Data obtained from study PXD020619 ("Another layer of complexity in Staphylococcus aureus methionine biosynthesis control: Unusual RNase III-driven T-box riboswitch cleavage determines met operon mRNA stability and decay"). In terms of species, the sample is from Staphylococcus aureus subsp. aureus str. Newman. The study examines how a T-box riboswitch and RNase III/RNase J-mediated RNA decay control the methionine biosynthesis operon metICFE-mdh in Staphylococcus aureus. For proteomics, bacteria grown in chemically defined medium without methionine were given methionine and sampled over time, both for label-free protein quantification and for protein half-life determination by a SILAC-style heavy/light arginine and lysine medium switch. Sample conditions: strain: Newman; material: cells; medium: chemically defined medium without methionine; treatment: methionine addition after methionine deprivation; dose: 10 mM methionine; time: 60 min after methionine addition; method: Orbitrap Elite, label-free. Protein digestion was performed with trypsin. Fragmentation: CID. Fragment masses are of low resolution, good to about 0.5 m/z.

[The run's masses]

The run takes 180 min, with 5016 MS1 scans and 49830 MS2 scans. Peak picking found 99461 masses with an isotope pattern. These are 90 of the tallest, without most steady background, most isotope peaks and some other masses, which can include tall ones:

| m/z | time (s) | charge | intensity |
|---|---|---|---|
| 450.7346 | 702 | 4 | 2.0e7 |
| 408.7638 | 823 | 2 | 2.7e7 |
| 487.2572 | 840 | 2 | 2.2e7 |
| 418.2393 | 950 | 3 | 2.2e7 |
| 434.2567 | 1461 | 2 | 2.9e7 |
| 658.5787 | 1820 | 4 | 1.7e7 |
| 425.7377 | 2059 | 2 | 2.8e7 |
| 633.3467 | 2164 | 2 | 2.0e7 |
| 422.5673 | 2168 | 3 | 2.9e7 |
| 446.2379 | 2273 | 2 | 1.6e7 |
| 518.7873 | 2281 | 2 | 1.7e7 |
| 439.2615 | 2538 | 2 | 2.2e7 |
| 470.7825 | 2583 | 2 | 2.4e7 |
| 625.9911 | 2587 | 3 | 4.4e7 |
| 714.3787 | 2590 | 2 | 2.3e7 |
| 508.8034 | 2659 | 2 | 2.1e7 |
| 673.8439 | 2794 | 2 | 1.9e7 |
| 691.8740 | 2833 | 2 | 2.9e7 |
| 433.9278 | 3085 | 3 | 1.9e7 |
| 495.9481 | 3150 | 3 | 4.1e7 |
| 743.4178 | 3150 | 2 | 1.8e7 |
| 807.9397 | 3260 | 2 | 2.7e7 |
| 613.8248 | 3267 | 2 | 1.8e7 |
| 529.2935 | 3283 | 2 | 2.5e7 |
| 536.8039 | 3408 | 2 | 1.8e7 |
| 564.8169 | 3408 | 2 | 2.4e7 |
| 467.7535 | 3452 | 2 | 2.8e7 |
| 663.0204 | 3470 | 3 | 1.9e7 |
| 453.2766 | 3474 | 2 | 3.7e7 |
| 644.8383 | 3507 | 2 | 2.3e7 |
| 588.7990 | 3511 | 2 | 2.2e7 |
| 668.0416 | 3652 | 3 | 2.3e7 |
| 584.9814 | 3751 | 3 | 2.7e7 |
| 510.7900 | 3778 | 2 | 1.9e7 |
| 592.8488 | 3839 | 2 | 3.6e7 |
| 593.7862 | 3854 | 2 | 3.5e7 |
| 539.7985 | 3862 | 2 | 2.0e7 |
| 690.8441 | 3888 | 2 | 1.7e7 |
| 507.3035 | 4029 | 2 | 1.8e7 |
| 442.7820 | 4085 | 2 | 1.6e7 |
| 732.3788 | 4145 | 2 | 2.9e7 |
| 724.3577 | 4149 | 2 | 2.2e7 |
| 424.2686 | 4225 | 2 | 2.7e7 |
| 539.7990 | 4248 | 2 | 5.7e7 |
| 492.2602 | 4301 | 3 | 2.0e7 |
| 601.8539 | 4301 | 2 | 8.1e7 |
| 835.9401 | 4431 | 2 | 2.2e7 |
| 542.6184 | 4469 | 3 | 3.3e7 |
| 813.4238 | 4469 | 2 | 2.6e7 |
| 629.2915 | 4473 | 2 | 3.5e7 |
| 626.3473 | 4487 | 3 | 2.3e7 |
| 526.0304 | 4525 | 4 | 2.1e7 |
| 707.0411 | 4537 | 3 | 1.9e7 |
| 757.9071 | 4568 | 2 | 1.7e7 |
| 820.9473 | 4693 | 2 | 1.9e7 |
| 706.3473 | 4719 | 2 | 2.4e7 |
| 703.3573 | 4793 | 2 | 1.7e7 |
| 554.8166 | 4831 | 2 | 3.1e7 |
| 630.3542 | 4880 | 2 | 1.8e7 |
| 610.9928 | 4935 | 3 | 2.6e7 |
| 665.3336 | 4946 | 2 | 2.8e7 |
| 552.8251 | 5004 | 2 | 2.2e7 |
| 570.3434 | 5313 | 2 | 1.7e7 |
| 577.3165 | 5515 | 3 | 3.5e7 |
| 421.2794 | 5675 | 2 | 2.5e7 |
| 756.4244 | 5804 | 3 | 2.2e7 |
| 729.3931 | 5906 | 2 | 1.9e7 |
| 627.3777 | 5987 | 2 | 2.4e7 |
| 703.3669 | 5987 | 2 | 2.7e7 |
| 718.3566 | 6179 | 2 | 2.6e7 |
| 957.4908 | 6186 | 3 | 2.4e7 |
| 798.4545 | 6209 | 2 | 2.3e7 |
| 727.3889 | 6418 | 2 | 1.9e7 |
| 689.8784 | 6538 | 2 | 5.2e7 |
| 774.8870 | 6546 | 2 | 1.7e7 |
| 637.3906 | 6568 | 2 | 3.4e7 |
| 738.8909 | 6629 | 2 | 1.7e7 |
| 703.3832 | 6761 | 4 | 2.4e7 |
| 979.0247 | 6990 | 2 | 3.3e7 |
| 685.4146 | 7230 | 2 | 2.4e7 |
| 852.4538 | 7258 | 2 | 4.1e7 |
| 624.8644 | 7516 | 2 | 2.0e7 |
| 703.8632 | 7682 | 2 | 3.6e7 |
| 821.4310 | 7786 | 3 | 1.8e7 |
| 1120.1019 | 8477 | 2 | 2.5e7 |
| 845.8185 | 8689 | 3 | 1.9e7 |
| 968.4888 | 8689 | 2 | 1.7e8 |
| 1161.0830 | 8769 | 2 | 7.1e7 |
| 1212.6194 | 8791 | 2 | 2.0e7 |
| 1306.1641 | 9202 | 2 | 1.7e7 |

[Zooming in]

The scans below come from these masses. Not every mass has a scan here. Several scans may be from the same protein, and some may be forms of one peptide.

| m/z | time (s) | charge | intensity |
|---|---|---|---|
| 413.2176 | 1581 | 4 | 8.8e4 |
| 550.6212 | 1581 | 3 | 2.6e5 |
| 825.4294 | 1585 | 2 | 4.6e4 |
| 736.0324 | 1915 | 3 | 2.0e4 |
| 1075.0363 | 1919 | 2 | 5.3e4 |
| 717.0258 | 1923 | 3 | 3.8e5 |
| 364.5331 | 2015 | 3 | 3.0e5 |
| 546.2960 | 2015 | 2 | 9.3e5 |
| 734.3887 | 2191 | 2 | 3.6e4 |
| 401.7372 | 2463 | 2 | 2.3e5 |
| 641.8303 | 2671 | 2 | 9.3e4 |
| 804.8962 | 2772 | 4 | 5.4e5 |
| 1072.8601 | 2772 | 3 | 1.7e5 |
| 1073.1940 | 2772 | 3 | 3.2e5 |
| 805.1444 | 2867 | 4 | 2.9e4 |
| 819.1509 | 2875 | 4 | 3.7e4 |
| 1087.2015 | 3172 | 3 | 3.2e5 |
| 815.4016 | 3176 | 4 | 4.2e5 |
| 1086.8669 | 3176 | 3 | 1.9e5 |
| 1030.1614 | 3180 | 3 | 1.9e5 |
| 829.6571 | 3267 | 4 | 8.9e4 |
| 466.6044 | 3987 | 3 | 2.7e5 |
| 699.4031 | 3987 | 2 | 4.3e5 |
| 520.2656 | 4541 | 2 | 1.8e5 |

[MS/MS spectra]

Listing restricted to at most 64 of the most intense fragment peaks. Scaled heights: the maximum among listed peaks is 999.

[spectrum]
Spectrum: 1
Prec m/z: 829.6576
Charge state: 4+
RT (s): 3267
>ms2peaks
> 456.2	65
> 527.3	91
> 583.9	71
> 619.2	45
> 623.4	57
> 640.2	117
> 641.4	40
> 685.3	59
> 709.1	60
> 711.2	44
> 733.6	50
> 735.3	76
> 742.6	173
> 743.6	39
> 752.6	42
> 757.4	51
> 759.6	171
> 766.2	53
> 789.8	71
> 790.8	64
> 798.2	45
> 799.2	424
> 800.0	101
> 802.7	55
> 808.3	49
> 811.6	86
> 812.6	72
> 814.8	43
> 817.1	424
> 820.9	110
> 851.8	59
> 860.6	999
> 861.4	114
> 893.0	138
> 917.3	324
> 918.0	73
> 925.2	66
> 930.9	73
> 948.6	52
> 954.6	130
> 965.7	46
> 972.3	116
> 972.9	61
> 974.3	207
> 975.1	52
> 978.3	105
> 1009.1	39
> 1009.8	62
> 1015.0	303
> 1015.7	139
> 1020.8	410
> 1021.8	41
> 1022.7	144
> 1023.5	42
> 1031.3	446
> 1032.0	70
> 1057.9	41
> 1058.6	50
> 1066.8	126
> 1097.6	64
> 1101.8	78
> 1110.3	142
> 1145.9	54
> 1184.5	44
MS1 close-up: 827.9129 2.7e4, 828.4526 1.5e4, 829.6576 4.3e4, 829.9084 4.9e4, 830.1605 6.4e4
Peptide: [Carbamidomethyl]-AQQAAIKEEASANNLSDTSQEAQEIQEAKR
Estimated probability: 0.65
Competing matches: other (0.35)
From: Uncharacterized protein (NWMN_1631, A0A0H3KH29), if the peptide is right
Matched peaks: 456.2 (b4), 527.3 (b5), 640.2 (b6), 641.4 (b6 iso1), 742.6 (b14++), 759.6 (y13++), 799.2 (b15++), 817.1 (y14++), 860.6 (y15++), 893.0 (y24+++), 917.3 (y16++), 954.6 (y26+++), 974.3 (y17++), 978.3 (y27+++), 1020.8 (y28+++), 1031.3 (y18++), 1066.8 (y19++), 1097.6 (b10), 1110.3 (y20++)

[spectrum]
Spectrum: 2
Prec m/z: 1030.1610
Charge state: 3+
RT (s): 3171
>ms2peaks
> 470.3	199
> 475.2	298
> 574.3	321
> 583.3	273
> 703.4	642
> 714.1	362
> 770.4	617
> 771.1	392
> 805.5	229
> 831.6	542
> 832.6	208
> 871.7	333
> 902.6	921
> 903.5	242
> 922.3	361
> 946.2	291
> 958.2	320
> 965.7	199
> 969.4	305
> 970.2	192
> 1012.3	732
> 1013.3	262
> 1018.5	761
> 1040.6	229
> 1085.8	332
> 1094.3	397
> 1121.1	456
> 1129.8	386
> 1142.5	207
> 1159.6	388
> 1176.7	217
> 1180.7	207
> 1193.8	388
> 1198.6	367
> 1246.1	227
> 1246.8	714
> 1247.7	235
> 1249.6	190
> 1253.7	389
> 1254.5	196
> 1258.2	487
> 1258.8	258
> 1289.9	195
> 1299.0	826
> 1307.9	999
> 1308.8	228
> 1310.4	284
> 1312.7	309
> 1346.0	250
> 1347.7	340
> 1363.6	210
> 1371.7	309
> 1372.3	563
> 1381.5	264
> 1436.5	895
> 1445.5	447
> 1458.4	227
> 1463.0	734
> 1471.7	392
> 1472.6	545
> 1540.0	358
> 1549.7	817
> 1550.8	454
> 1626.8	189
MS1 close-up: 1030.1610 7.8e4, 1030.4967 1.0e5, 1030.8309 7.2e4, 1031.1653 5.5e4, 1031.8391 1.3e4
Peptide: AQQAAIKEEASANNLSDTSQEAQEVQEAK
Estimated probability: 0.99
From: Uncharacterized protein (NWMN_1631, A0A0H3KH29)
Matched peaks: 470.3 (b5), 475.2 (y4), 574.3 (y5), 583.3 (b6), 703.4 (y6), 714.1 (b14++), 770.4 (b15++), 831.6 (y7), 832.6 (y7 iso1), 871.7 (b17++), 902.6 (y8), 903.5 (y8 iso1), 922.3 (b18++), 946.2 (y17++), 965.7 (b19++), 969.4 (b9), 1040.6 (b10), 1094.3 (b21++), 1129.8 (b22++), 1142.5 (y10-NH3), 1159.6 (y10), 1180.7 (b12-H2O or y22-H2O++), 1193.8 (b23++), 1198.6 (b12), 1246.8 (y11), 1247.7 (y11 iso1), 1249.6 (b24-H2O++ or b24-NH3++), 1253.7 (y23++), 1258.2 (b24++), 1307.9 (b25++), 1310.4 (y24++), 1312.7 (b13), 1346.0 (y25++), 1347.7 (y12), 1371.7 (b26++), 1381.5 (y26++), 1436.5 (b27++), 1445.5 (y27++), 1463.0 (y13 or b28-H2O++), 1471.7 (b28++), 1540.0 (b15), 1549.7 (y14), 1550.8 (y14 iso1), 1626.8 (b16)

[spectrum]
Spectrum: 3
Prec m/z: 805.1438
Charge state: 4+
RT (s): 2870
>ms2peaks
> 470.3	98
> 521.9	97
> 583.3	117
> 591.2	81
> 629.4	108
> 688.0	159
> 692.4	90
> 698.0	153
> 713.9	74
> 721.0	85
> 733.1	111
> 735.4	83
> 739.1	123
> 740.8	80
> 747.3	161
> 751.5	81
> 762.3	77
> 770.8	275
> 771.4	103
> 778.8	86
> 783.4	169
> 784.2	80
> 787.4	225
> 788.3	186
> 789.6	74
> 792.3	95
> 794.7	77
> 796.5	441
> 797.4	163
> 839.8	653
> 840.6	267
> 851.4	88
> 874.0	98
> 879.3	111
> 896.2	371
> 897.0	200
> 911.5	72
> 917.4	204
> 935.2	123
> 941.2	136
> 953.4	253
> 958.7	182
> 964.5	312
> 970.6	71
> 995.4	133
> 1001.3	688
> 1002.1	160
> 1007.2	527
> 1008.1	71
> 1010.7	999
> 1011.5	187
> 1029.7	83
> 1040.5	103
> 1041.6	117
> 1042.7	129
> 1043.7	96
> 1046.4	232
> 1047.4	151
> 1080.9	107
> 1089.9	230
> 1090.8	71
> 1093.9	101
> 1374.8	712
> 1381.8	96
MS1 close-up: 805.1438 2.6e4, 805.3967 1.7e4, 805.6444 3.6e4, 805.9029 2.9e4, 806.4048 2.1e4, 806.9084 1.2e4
Peptide: AQQAAIKEEASANNLSDTSQEAQ[Deamidated]EVQEAKK
Estimated probability: 0.40
Competing matches: AQQAAIKEEASANNLSDTSQEAQEVQ[Deamidated]EAKK (0.35); AQQAAIKEEASANNLSDTSQ[Deamidated]EAQEVQEAKK (0.15)
From: Uncharacterized protein (NWMN_1631, A0A0H3KH29)
Matched peaks (first sequence): 470.3 (b5), 583.3 (b6), 713.9 (b14++), 739.1 (y13++), 770.8 (b15++), 796.5 (y14++), 839.8 (y15++), 879.3 (y24+++), 896.2 (y16++), 953.4 (y17++), 964.5 (y27+++), 1007.2 (y28+++), 1010.7 (y18++), 1029.7 (b20++), 1040.5 (b10), 1046.4 (y19++), 1089.9 (y20++), 1093.9 (b21++), 1374.8 (y25++)

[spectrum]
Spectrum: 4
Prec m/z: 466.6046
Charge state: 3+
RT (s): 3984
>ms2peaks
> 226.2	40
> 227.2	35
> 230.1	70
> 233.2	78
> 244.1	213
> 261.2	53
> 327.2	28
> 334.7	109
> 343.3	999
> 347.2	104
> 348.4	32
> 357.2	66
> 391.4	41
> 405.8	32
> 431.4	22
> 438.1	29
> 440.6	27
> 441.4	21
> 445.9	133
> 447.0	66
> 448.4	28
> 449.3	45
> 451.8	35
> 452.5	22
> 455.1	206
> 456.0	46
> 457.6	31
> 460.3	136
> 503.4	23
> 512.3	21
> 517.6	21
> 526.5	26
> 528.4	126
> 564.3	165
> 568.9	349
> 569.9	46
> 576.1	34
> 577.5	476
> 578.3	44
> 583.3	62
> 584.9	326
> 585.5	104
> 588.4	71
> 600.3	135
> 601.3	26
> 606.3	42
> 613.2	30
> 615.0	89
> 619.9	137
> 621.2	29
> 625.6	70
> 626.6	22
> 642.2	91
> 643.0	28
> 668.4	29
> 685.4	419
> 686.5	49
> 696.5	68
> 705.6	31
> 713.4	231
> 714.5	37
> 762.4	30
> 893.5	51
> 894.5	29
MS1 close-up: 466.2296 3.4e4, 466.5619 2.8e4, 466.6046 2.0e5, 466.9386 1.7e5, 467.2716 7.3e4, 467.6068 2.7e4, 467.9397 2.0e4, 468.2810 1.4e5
Peptide: NDLKEIPQLVTK
Estimated probability: 0.99
From: Uncharacterized protein (NWMN_1631, A0A0H3KH29)
Matched peaks: 343.3 (y6++ or b3), 347.2 (y3), 357.2 (b6++), 405.8 (b7++), 460.3 (y4), 526.5 (b9++), 528.4 (y9++), 583.3 (b5-NH3), 584.9 (y10++), 588.4 (y5), 600.3 (b5), 601.3 (b5 iso1), 642.2 (y11++), 685.4 (y6), 686.5 (y6 iso1), 713.4 (b6), 714.5 (b6 iso1)

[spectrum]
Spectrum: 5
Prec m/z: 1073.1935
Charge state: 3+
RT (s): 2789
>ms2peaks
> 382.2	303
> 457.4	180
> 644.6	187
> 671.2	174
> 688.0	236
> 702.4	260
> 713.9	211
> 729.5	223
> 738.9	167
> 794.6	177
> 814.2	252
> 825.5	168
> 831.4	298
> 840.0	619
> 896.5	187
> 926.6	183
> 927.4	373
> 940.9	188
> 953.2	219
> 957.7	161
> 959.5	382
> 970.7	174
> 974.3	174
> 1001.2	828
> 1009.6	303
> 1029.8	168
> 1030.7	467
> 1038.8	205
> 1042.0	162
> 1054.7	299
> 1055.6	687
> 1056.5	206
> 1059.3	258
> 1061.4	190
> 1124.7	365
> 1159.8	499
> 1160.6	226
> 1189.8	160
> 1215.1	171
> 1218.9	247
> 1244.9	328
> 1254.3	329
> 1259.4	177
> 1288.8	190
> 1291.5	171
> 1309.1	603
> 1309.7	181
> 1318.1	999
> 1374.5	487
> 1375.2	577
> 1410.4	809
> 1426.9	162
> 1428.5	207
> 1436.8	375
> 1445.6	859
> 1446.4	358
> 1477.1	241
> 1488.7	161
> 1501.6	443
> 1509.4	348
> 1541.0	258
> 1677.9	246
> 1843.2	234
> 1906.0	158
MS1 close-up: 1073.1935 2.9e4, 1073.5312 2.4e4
Compared with scan 2, the neutral mass is about 129.10 Da heavier. The peaks in common include scan 2's b14++ and b27++. Shifted by that mass, divided by the ion's charge: that scan's b19++ to 1029.8 (b20++ here), y10 to 1288.8 (y11 here), y23++ to 1318.1 (y24++ here), y24++ to 1374.5 (y25++ here), y25++ to 1410.4 (y26++ here).
Peptide: AQQAAIKEEASANNLSDTSQ[Deamidated]EAQEVQEAKK
Estimated probability: 0.80
Competing matches: AQQAAIKEEASANNLSDTSQEAQ[Deamidated]EVQEAKK (0.05); other (0.15)
From: Uncharacterized protein (NWMN_1631, A0A0H3KH29)
Matched peaks (first sequence): 382.2 (b4-NH3), 702.4 (y6), 713.9 (b14++), 738.9 (y13++), 814.2 (b16++), 831.4 (y7), 840.0 (y15++), 896.5 (y16++), 953.2 (y17++), 959.5 (y8), 1029.8 (b20++), 1159.8 (y10), 1160.6 (y10 iso1), 1189.8 (y22++), 1254.3 (y23++), 1288.8 (y11), 1318.1 (y24++), 1374.5 (y25++), 1410.4 (y26++), 1436.8 (b27++), 1445.6 (y27++), 1509.4 (y28++), 1906.0 (y17)

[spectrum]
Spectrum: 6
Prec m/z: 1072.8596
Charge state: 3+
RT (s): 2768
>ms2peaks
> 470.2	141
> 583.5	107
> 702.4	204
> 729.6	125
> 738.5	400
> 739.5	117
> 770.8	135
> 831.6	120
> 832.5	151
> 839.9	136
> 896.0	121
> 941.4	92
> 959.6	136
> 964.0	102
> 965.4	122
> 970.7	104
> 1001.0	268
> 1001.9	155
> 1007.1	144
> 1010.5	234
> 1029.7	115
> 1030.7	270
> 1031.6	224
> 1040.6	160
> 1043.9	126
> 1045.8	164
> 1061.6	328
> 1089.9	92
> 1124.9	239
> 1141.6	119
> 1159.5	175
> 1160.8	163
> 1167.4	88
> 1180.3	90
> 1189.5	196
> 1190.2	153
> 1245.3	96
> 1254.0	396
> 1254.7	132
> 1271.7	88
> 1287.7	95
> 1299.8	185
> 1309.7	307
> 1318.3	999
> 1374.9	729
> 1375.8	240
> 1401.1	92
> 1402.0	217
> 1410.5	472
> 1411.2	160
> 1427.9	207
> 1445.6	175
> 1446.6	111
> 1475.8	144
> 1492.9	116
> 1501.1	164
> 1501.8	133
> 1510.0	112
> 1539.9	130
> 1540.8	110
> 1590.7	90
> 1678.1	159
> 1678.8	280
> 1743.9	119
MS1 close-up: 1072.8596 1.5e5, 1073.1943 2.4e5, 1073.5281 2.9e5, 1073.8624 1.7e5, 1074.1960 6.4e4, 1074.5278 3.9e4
Relative to scan 2, the neutral mass is about 128.10 Da heavier. Recurring here: scan 2's b5, b6, b10, b15, b15++ and b19++. Moved by the same mass: scan 2's y5 to 702.4 (y6 here), y6 to 831.6 (y7 here), y7 to 959.6 (y8 here), y8 to 1030.7 (y9 here), y10 to 1287.7 (y11 here).
Peptide: AQQAAIKEEASANNLSDTSQEAQEVQEAKK
Estimated probability: 0.99
From: Uncharacterized protein (NWMN_1631, A0A0H3KH29)
Matched peaks: 470.2 (b5), 583.5 (b6), 702.4 (y6), 738.5 (y13++), 770.8 (b15++), 831.6 (y7), 839.9 (y15++), 896.0 (y16++), 959.6 (y8), 964.0 (y27+++), 965.4 (b19++), 1029.7 (b20++), 1030.7 (y9), 1031.6 (y9 iso1), 1040.6 (b10), 1045.8 (y19++), 1124.9 (y21++), 1141.6 (y10-H2O), 1159.5 (y10), 1189.5 (y22++), 1254.0 (y23++), 1287.7 (y11), 1445.6 (y27++), 1475.8 (y13), 1539.9 (b15), 1540.8 (b15 iso1), 1590.7 (y14)

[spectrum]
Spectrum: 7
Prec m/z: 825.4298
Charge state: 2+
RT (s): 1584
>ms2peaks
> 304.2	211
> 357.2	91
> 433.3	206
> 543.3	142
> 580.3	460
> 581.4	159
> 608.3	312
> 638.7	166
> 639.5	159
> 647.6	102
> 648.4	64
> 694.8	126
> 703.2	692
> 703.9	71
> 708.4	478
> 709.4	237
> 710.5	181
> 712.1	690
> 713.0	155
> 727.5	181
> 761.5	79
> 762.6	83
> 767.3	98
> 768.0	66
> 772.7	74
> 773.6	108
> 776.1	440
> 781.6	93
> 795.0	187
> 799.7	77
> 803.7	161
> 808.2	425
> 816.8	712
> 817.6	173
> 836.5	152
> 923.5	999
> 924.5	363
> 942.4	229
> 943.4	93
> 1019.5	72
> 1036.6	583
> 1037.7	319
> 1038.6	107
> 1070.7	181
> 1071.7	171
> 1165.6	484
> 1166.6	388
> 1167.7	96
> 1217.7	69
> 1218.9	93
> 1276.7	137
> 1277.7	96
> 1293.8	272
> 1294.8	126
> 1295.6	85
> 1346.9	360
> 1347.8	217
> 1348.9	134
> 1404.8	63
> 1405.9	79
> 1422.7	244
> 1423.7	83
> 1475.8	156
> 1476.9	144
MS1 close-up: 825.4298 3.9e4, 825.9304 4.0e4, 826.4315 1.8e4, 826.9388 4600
Peptide: VKEQELSQKFEER
Estimated probability: 0.99
From: Uncharacterized protein (NWMN_1631, A0A0H3KH29)
Matched peaks: 304.2 (y2), 357.2 (b3), 433.3 (y3), 580.3 (y4), 581.4 (y4 iso1), 647.6 (y10++), 708.4 (y5), 709.4 (y5 iso1), 712.1 (y11++), 727.5 (b6), 776.1 (y12++), 816.8 (prec-H2O++), 836.5 (y6), 923.5 (y7), 924.5 (y7 iso1), 942.4 (b8), 943.4 (b8 iso1), 1019.5 (y8-NH3), 1036.6 (y8), 1037.7 (y8 iso1), 1070.7 (b9), 1165.6 (y9), 1166.6 (y9 iso1), 1217.7 (b10), 1276.7 (y10-NH3), 1277.7 (y10-NH3 iso1), 1293.8 (y10), 1294.8 (y10 iso1), 1346.9 (b11), 1347.8 (b11 iso1), 1404.8 (y11-H2O), 1422.7 (y11), 1423.7 (y11 iso1), 1475.8 (b12), 1476.9 (b12 iso1)

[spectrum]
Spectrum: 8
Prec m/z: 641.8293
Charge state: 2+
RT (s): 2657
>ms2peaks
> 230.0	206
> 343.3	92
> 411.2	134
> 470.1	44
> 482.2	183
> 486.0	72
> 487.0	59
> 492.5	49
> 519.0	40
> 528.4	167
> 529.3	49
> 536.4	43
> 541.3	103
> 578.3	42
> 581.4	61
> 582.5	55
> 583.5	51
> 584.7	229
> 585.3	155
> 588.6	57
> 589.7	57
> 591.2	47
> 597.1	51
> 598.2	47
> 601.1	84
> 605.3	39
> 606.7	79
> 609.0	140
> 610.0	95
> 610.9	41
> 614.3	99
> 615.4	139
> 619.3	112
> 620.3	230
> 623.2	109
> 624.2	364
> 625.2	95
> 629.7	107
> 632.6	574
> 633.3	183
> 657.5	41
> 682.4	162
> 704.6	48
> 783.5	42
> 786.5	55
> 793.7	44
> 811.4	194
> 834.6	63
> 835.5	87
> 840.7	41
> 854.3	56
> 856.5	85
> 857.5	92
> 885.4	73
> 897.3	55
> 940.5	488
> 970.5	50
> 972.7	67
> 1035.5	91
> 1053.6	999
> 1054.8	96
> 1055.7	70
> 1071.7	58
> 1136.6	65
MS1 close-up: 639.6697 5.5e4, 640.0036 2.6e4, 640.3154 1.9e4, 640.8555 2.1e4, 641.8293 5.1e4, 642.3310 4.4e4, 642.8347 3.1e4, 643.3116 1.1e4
Peptide: TQLEETVAYTK
Estimated probability: 0.99
From: Uncharacterized protein (NWMN_1631, A0A0H3KH29)
Matched peaks: 230.0 (b2), 343.3 (b3), 411.2 (y3), 482.2 (y4), 581.4 (y5), 632.6 (prec-H2O++), 682.4 (y6), 783.5 (b7-H2O), 811.4 (y7), 854.3 (b8-H2O), 940.5 (y8), 1035.5 (b9), 1053.6 (y9), 1136.6 (b10)

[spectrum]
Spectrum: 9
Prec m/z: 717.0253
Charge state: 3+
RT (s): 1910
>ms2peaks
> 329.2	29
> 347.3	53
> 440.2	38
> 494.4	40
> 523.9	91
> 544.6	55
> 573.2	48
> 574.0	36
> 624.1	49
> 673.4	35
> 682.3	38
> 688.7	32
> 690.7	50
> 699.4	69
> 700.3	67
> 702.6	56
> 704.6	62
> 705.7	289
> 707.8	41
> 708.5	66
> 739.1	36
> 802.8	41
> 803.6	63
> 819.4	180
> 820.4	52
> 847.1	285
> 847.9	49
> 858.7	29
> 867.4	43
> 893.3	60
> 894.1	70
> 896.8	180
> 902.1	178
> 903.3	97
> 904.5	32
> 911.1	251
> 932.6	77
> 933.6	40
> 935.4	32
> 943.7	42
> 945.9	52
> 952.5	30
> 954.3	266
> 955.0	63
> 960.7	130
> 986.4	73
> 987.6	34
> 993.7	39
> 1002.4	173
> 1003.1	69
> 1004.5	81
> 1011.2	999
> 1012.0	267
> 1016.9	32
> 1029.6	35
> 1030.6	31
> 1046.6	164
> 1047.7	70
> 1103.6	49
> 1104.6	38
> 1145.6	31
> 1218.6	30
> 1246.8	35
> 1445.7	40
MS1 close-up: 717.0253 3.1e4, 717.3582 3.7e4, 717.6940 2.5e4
Peptide: KNDVSETETVNIDNKDTVK
Estimated probability: 0.99
From: Uncharacterized protein (NWMN_1631, A0A0H3KH29)
Matched peaks: 329.2 (y3-H2O), 347.3 (y3), 440.2 (b4-NH3), 523.9 (y9++), 624.1 (y11++), 673.4 (b6), 704.6 (y6), 739.1 (y13++), 803.6 (y14++), 819.4 (y7), 820.4 (y7 iso1), 847.1 (y15++), 896.8 (y16++), 902.1 (b16++), 932.6 (y8), 933.6 (y8 iso1), 952.5 (b17++), 954.3 (y17++), 986.4 (b9-H2O), 987.6 (b9-H2O iso1), 1002.4 (b18++ or y18-H2O++), 1004.5 (b9), 1011.2 (y18++), 1046.6 (y9), 1047.7 (y9 iso1), 1103.6 (b10), 1104.6 (b10 iso1), 1145.6 (y10), 1246.8 (y11), 1445.7 (b13)

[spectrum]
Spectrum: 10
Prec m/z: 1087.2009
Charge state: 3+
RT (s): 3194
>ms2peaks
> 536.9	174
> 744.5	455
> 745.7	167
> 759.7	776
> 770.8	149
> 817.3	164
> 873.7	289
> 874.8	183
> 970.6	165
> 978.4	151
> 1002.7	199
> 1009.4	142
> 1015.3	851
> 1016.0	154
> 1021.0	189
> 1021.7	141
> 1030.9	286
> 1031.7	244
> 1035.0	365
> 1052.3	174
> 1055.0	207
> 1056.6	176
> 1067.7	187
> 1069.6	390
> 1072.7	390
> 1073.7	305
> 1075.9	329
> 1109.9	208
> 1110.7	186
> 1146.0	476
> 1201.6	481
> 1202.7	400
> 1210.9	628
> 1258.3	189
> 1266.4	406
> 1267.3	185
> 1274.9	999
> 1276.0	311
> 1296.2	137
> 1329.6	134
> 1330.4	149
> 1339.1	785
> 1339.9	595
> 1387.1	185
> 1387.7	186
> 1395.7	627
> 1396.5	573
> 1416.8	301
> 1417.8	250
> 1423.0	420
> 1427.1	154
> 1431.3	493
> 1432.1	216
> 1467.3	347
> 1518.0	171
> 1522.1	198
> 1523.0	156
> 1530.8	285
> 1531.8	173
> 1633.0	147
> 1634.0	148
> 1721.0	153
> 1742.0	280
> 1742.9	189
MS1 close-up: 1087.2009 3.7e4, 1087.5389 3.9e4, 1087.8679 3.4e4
Peptide: AQQAAIKEEASANN[Deamidated]LSDTSQEAQEIQEAKR
Estimated probability: 0.25
Competing matches: AQQAAIKEEASAN[Deamidated]NLSDTSQEAQEIQEAKR (0.25); AQQAAIKEEASANNLSDTSQEAQ[Deamidated]EIQEAKR (0.15); AQQAAIKEEASANNLSDTSQ[Deamidated]EAQEIQEAKR (0.10); other (0.25)
From: Uncharacterized protein (NWMN_1631, A0A0H3KH29), if the peptide is right
Matched peaks (first sequence): 536.9 (y9++), 744.5 (y6), 759.7 (y13++), 770.8 (b15++), 873.7 (y7), 874.8 (y7 iso1), 978.4 (y27+++), 1021.0 (b20-H2O++ or y28+++), 1031.7 (y18++), 1072.7 (y9), 1073.7 (y9 iso1), 1110.7 (y20++ or b11-NH3), 1146.0 (y21++), 1201.6 (y10), 1202.7 (y10 iso1), 1210.9 (y22++), 1274.9 (y23++), 1329.6 (y11), 1330.4 (y24-H2O++), 1339.1 (y24++), 1395.7 (y25++), 1416.8 (y12), 1417.8 (y12 iso1), 1431.3 (y26++), 1518.0 (y13), 1530.8 (y28++)

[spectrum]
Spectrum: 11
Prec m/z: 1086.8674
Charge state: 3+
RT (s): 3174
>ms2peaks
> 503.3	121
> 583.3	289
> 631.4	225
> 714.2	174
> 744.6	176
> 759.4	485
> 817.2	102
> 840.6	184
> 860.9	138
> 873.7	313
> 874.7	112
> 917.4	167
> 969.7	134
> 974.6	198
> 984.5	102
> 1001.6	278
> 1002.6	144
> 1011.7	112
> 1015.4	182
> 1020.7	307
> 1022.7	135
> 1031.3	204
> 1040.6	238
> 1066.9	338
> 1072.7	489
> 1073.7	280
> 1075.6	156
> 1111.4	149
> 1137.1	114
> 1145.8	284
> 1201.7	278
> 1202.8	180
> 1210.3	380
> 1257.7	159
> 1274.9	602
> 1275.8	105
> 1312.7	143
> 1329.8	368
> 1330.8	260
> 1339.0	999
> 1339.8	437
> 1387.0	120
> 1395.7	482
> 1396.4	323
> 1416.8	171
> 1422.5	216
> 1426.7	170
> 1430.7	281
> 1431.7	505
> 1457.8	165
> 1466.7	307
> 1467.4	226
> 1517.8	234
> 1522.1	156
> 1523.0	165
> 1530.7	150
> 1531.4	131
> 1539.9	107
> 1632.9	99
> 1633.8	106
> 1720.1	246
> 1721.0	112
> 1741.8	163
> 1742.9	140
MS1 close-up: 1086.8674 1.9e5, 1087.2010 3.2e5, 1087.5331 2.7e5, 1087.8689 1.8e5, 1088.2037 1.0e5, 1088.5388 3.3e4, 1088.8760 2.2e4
Peptide: AQQAAIKEEASANNLSDTSQEAQEIQEAKR
Estimated probability: 0.99
From: Uncharacterized protein (NWMN_1631, A0A0H3KH29)
Matched peaks: 503.3 (y4), 583.3 (b6), 631.4 (y5), 714.2 (b14++), 744.6 (y6), 759.4 (y13++), 817.2 (y14++), 840.6 (b8), 860.9 (y15++), 873.7 (y7), 874.7 (y7 iso1), 917.4 (y16++), 969.7 (b9), 1001.6 (y8), 1002.6 (y8 iso1), 1020.7 (y28+++ or b20-H2O++), 1031.3 (y18++), 1040.6 (b10), 1066.9 (y19++), 1072.7 (y9), 1073.7 (y9 iso1), 1145.8 (y21++), 1201.7 (y10), 1202.8 (y10 iso1), 1210.3 (y22++), 1274.9 (y23++), 1312.7 (b13), 1329.8 (y11), 1330.8 (y11 iso1), 1339.0 (y24++), 1395.7 (y25++), 1416.8 (y12), 1426.7 (b14), 1430.7 (y26++), 1517.8 (y13), 1530.7 (y28++), 1539.9 (b15), 1632.9 (y14), 1633.8 (y14 iso1), 1741.8 (b17), 1742.9 (b17 iso1)

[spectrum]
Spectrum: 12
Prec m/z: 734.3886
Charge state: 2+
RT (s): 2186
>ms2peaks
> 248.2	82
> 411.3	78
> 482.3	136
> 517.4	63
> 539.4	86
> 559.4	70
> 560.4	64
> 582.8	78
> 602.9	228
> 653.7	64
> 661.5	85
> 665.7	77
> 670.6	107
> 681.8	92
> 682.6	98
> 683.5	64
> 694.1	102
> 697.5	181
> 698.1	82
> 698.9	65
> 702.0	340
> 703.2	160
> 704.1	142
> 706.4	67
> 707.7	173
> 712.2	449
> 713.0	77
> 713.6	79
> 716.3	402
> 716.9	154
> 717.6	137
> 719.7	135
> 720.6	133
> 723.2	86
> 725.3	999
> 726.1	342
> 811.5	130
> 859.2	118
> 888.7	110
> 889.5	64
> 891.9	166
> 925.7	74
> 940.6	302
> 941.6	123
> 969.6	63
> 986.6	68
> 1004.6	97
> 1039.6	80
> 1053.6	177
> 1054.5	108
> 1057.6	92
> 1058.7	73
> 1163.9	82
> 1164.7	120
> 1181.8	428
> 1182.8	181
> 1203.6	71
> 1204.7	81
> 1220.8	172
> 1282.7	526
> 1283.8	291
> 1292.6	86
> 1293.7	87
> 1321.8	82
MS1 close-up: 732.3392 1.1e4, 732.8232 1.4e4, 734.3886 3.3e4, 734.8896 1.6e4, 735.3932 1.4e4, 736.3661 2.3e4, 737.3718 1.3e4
Compared with scan 8, this peptide measures about 185.12 Da heavier. The peaks in common include scan 8's y3, y4, y6, y7, y8 and y9. Shifted by that mass: scan 8's b9 to 1220.8 (b10 here), b10 to 1321.8 (b11 here).
Peptide: [Carbamidomethyl]-KTQLEETVAYTK
Estimated probability: 0.60
Competing matches: K[Carbamidomethyl]TQLEETVAYTK (0.15); other (0.25)
From: Uncharacterized protein (NWMN_1631, A0A0H3KH29), if the peptide is right
Matched peaks (first sequence): 248.2 (y2), 411.3 (y3), 482.3 (y4), 661.5 (b11++), 682.6 (y6), 725.3 (prec-H2O++), 811.5 (y7), 940.6 (y8), 941.6 (y8 iso1), 969.6 (b8-NH3), 986.6 (b8), 1039.6 (b9-H2O), 1053.6 (y9), 1054.5 (y9 iso1), 1057.6 (b9), 1058.7 (b9 iso1), 1164.7 (y10-NH3), 1181.8 (y10), 1182.8 (y10 iso1), 1203.6 (b10-NH3), 1220.8 (b10), 1282.7 (y11), 1283.8 (y11 iso1), 1293.7 (a11), 1321.8 (b11)

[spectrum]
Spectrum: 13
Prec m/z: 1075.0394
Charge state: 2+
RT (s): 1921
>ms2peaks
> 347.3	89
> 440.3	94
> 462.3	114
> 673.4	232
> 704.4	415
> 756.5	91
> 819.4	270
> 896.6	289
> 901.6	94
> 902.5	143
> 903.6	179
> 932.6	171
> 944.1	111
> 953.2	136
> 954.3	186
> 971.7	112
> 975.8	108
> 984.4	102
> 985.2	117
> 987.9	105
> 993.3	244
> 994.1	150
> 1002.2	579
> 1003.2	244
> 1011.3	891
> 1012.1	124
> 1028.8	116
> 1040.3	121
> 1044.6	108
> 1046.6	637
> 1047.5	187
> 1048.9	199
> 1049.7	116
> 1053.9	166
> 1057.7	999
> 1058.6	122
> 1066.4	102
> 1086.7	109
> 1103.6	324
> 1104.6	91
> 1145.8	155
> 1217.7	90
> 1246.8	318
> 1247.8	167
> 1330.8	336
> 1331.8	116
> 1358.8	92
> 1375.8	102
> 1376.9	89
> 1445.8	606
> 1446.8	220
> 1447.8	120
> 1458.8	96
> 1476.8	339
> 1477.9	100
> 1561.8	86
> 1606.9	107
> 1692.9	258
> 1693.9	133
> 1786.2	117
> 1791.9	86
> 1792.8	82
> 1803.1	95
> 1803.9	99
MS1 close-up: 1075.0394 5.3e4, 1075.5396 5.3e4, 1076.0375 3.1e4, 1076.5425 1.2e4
The same neutral mass as scan 9, at another charge and at about the same time. Shared peaks include that scan's y6, y7, y8, y9, y11, y16++, y17++ and y18++.
Peptide: KNDVSETETVNIDNKDTVK
Estimated probability: 0.99
From: Uncharacterized protein (NWMN_1631, A0A0H3KH29)
Matched peaks: 347.3 (y3), 440.3 (b4-NH3), 462.3 (y4), 673.4 (b6), 704.4 (y6), 756.5 (b7-H2O), 819.4 (y7), 896.6 (y16++), 903.6 (b8), 932.6 (y8), 954.3 (y17++), 1002.2 (b18++ or y18-H2O++), 1011.3 (y18++), 1046.6 (y9), 1047.5 (y9 iso1), 1066.4 (prec-H2O++), 1103.6 (b10), 1104.6 (b10 iso1), 1217.7 (b11), 1246.8 (y11), 1247.8 (y11 iso1), 1330.8 (b12), 1331.8 (b12 iso1), 1358.8 (y12-NH3), 1375.8 (y12), 1376.9 (y12 iso1), 1445.8 (b13), 1446.8 (b13 iso1), 1458.8 (y13-H2O), 1476.8 (y13), 1477.9 (y13 iso1), 1692.9 (y15), 1693.9 (y15 iso1), 1791.9 (y16), 1792.8 (y16 iso1)

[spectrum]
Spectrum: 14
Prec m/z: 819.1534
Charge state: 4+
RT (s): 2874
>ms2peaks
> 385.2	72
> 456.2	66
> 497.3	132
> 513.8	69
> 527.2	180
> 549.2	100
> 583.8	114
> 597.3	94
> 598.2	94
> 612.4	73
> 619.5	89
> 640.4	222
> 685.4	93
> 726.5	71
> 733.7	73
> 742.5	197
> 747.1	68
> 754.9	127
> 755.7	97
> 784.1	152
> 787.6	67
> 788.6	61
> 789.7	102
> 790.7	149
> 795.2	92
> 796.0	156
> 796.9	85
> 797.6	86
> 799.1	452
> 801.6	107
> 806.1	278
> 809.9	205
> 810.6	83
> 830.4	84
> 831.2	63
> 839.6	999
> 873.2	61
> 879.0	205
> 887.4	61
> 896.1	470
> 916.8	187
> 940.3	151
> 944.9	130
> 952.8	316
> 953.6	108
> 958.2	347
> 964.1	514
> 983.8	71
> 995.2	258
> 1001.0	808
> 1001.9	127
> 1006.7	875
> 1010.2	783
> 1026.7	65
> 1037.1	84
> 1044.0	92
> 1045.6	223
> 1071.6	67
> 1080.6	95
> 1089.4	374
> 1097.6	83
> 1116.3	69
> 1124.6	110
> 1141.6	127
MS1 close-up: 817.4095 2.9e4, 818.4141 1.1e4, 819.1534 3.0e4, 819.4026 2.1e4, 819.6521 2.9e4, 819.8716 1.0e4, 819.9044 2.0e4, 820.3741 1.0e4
Peptide: [Carbamidomethyl]-AQQAAIKEEASANNLSDTSQEAQEVQEAKK
Estimated probability: 0.35
Competing matches: other (0.65)
From: Uncharacterized protein (NWMN_1631, A0A0H3KH29), if the peptide is right
Matched peaks: 385.2 (b3), 456.2 (b4), 513.8 (b9++), 527.2 (b5), 549.2 (b10++), 612.4 (a6), 640.4 (b6), 685.4 (b13++ or y6-NH3), 726.5 (y20+++), 742.5 (b14++), 796.0 (y14++), 799.1 (b15++), 839.6 (y15++), 879.0 (y24+++), 896.1 (y16++), 940.3 (y26+++), 952.8 (y17++), 964.1 (y27+++), 1006.7 (y28+++), 1010.2 (y18++), 1026.7 (b9), 1045.6 (y19++), 1089.4 (y20++), 1097.6 (b10), 1124.6 (y21++), 1141.6 (y10-H2O)

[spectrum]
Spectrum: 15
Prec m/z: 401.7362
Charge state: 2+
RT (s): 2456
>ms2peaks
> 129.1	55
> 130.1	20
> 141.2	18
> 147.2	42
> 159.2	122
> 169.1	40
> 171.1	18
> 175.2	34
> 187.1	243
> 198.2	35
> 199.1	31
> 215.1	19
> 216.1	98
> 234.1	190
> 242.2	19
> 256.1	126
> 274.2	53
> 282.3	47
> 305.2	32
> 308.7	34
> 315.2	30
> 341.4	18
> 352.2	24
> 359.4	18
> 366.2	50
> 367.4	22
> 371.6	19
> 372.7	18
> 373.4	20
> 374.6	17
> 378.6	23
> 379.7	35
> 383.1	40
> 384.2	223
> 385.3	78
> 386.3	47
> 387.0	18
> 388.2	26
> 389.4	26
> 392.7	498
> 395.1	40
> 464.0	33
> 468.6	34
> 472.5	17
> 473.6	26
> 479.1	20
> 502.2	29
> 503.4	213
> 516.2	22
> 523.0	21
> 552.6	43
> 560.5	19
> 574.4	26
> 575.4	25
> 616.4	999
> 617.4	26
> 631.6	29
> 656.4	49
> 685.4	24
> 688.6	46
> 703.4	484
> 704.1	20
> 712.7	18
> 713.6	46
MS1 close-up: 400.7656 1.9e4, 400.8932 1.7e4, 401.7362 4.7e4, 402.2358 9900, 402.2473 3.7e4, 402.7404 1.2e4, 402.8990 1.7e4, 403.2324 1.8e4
Peptide: unidentified

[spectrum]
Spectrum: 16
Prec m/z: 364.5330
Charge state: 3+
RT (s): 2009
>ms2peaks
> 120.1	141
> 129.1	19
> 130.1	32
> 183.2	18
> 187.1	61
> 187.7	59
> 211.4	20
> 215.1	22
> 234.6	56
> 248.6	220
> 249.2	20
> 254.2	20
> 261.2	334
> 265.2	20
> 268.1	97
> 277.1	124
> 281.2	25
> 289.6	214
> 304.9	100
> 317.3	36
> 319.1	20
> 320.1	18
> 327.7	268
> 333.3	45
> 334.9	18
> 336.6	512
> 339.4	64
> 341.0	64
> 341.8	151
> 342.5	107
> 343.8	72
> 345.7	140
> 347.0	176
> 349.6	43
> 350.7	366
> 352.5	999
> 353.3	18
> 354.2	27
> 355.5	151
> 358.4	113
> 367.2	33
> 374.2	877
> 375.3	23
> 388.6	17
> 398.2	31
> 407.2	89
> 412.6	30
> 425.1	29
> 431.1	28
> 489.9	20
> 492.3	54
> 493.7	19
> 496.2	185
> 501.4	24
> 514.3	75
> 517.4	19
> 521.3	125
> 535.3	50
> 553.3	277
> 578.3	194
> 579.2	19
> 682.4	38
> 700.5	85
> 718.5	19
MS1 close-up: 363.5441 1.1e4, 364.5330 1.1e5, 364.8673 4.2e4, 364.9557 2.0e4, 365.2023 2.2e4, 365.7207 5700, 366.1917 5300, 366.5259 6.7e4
Peptide: ERVEGFLNK
Estimated probability: 0.99
From: Uncharacterized protein (NWMN_1631, A0A0H3KH29)
Matched peaks: 120.1 (imm. F), 130.1 (y1-NH3), 248.6 (b4-H2O++), 261.2 (y2), 268.1 (b2-H2O), 277.1 (b5-H2O++), 289.6 (y5++), 350.7 (b6-H2O++), 354.2 (y6++), 367.2 (b3-H2O), 374.2 (y3), 375.3 (y3 iso1), 407.2 (b7-H2O++), 496.2 (b4-H2O), 514.3 (b4), 521.3 (y4), 553.3 (b5-H2O), 578.3 (y5), 579.2 (y5 iso1)

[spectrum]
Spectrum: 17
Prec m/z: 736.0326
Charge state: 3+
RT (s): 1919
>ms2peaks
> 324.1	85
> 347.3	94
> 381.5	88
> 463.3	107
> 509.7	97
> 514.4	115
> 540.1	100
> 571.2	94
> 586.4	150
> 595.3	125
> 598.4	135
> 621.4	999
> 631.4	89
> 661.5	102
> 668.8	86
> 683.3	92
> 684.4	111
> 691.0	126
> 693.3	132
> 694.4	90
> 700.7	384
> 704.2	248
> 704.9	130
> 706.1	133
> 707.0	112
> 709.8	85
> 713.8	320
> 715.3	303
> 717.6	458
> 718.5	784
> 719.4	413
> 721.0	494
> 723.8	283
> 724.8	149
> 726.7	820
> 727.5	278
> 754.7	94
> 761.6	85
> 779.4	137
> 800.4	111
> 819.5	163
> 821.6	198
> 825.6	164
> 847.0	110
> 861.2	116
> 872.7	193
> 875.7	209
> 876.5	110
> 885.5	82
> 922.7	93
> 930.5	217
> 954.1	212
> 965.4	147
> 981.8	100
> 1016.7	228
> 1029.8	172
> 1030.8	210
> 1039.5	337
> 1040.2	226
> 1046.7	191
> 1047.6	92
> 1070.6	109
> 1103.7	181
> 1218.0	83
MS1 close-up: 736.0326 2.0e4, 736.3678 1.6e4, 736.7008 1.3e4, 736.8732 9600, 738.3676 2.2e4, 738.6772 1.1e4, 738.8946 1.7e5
Peptide: KND[Carbamidomethyl]VSETETVNIDNKDTVK
Estimated probability: 0.25
Competing matches: K[Carbamidomethyl]NDVSETETVNIDNKDTVK (0.20); [Carbamidomethyl]-KNDVSETETVNIDNKDTVK (0.20); KNDVSETETVNIDNK[Carbamidomethyl]DTVK (0.05); other (0.30)
From: Uncharacterized protein (NWMN_1631, A0A0H3KH29), if the peptide is right
Matched peaks (first sequence): 347.3 (y3), 514.4 (b4), 819.5 (y7), 847.0 (y15++), 930.5 (b16++), 1030.8 (b18++ or y18-H2O++), 1039.5 (y18++), 1046.7 (y9), 1047.6 (y9 iso1)

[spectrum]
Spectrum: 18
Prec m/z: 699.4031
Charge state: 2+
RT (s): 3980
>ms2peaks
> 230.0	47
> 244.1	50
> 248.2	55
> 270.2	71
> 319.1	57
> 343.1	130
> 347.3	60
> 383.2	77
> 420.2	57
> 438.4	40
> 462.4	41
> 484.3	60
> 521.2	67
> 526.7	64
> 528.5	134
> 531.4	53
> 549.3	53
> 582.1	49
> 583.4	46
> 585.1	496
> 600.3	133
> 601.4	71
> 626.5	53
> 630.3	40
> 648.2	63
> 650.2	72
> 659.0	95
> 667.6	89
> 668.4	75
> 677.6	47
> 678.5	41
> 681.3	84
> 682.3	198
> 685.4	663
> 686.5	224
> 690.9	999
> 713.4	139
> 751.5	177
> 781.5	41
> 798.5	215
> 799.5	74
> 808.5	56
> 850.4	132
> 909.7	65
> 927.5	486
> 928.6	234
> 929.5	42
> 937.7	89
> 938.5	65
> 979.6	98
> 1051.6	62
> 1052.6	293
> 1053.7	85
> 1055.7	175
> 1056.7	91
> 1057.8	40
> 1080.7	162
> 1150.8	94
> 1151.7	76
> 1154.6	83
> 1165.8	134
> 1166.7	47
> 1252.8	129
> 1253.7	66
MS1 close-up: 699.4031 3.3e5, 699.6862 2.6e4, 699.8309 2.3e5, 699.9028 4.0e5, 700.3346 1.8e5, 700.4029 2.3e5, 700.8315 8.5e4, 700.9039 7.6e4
The same neutral mass as scan 4, in a different charge state and at about the same time. Shared peaks include scan 4's b5, b6, y3, y6, y9++ and y10++.
Peptide: NDLKEIPQLVTK
Estimated probability: 0.99
From: Uncharacterized protein (NWMN_1631, A0A0H3KH29)
Matched peaks: 230.0 (b2), 248.2 (y2), 343.1 (b3), 347.3 (y3), 528.5 (y9++), 585.1 (y10++), 600.3 (b5), 685.4 (y6), 686.5 (y6 iso1), 713.4 (b6), 781.5 (y7-NH3), 798.5 (y7), 799.5 (y7 iso1), 909.7 (y8-H2O), 927.5 (y8), 928.6 (y8 iso1), 938.5 (b8), 1051.6 (b9), 1055.7 (y9), 1056.7 (y9 iso1), 1150.8 (b10 or y10-H2O)

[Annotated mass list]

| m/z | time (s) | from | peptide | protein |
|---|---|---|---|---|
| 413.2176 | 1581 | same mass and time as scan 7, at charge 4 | VKEQELSQKFEER | Uncharacterized protein (A0A0H3KH29) |
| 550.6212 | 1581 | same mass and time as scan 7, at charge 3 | VKEQELSQKFEER | Uncharacterized protein (A0A0H3KH29) |
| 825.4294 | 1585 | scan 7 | VKEQELSQKFEER | Uncharacterized protein (A0A0H3KH29) |
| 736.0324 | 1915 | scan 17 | KND[Carbamidomethyl]VSETETVNIDNKDTVK (only a guess) | Uncharacterized protein (A0A0H3KH29), if the peptide is right |
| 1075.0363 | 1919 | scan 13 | KNDVSETETVNIDNKDTVK | Uncharacterized protein (A0A0H3KH29) |
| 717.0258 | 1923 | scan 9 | KNDVSETETVNIDNKDTVK | Uncharacterized protein (A0A0H3KH29) |
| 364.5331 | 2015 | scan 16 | ERVEGFLNK | Uncharacterized protein (A0A0H3KH29) |
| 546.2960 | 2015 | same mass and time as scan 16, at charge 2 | ERVEGFLNK | Uncharacterized protein (A0A0H3KH29) |
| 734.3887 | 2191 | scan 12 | [Carbamidomethyl]-KTQLEETVAYTK (uncertain) | Uncharacterized protein (A0A0H3KH29), if the peptide is right |
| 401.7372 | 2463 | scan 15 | unlabelled | - |
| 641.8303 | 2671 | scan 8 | TQLEETVAYTK | Uncharacterized protein (A0A0H3KH29) |
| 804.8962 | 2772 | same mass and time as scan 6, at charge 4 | AQQAAIKEEASANNLSDTSQEAQEVQEAKK | Uncharacterized protein (A0A0H3KH29) |
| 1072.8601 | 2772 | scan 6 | AQQAAIKEEASANNLSDTSQEAQEVQEAKK | Uncharacterized protein (A0A0H3KH29) |
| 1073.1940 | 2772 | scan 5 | AQQAAIKEEASANNLSDTSQ[Deamidated]EAQEVQEAKK (site uncertain) | Uncharacterized protein (A0A0H3KH29) |
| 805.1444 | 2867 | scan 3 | AQQAAIKEEASANNLSDTSQEAQ[Deamidated]EVQEAKK (site uncertain) | Uncharacterized protein (A0A0H3KH29) |
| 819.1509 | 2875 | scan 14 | [Carbamidomethyl]-AQQAAIKEEASANNLSDTSQEAQEVQEAKK (only a guess) | Uncharacterized protein (A0A0H3KH29), if the peptide is right |
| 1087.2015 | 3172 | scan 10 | AQQAAIKEEASANN[Deamidated]LSDTSQEAQEIQEAKR (only a guess) | Uncharacterized protein (A0A0H3KH29), if the peptide is right |
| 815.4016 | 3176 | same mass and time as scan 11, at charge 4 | AQQAAIKEEASANNLSDTSQEAQEIQEAKR | Uncharacterized protein (A0A0H3KH29) |
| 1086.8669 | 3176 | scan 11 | AQQAAIKEEASANNLSDTSQEAQEIQEAKR | Uncharacterized protein (A0A0H3KH29) |
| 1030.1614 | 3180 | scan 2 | AQQAAIKEEASANNLSDTSQEAQEVQEAK | Uncharacterized protein (A0A0H3KH29) |
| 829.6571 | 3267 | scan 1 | [Carbamidomethyl]-AQQAAIKEEASANNLSDTSQEAQEIQEAKR (uncertain) | Uncharacterized protein (A0A0H3KH29), if the peptide is right |
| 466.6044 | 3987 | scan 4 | NDLKEIPQLVTK | Uncharacterized protein (A0A0H3KH29) |
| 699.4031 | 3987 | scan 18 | NDLKEIPQLVTK | Uncharacterized protein (A0A0H3KH29) |
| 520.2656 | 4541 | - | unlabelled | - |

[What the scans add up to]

- Scans 2, 3, 4, 5, 6, 7, 8, 9, 11, 13, 16 and 18: 8 peptides of Uncharacterized protein (NWMN_1631, A0A0H3KH29). These scans cover residues 59-71, 73-92, 102-131, 208-237 and 355-385 of its 505 residues. Scans 1, 10, 12, 14 and 17 may belong here too.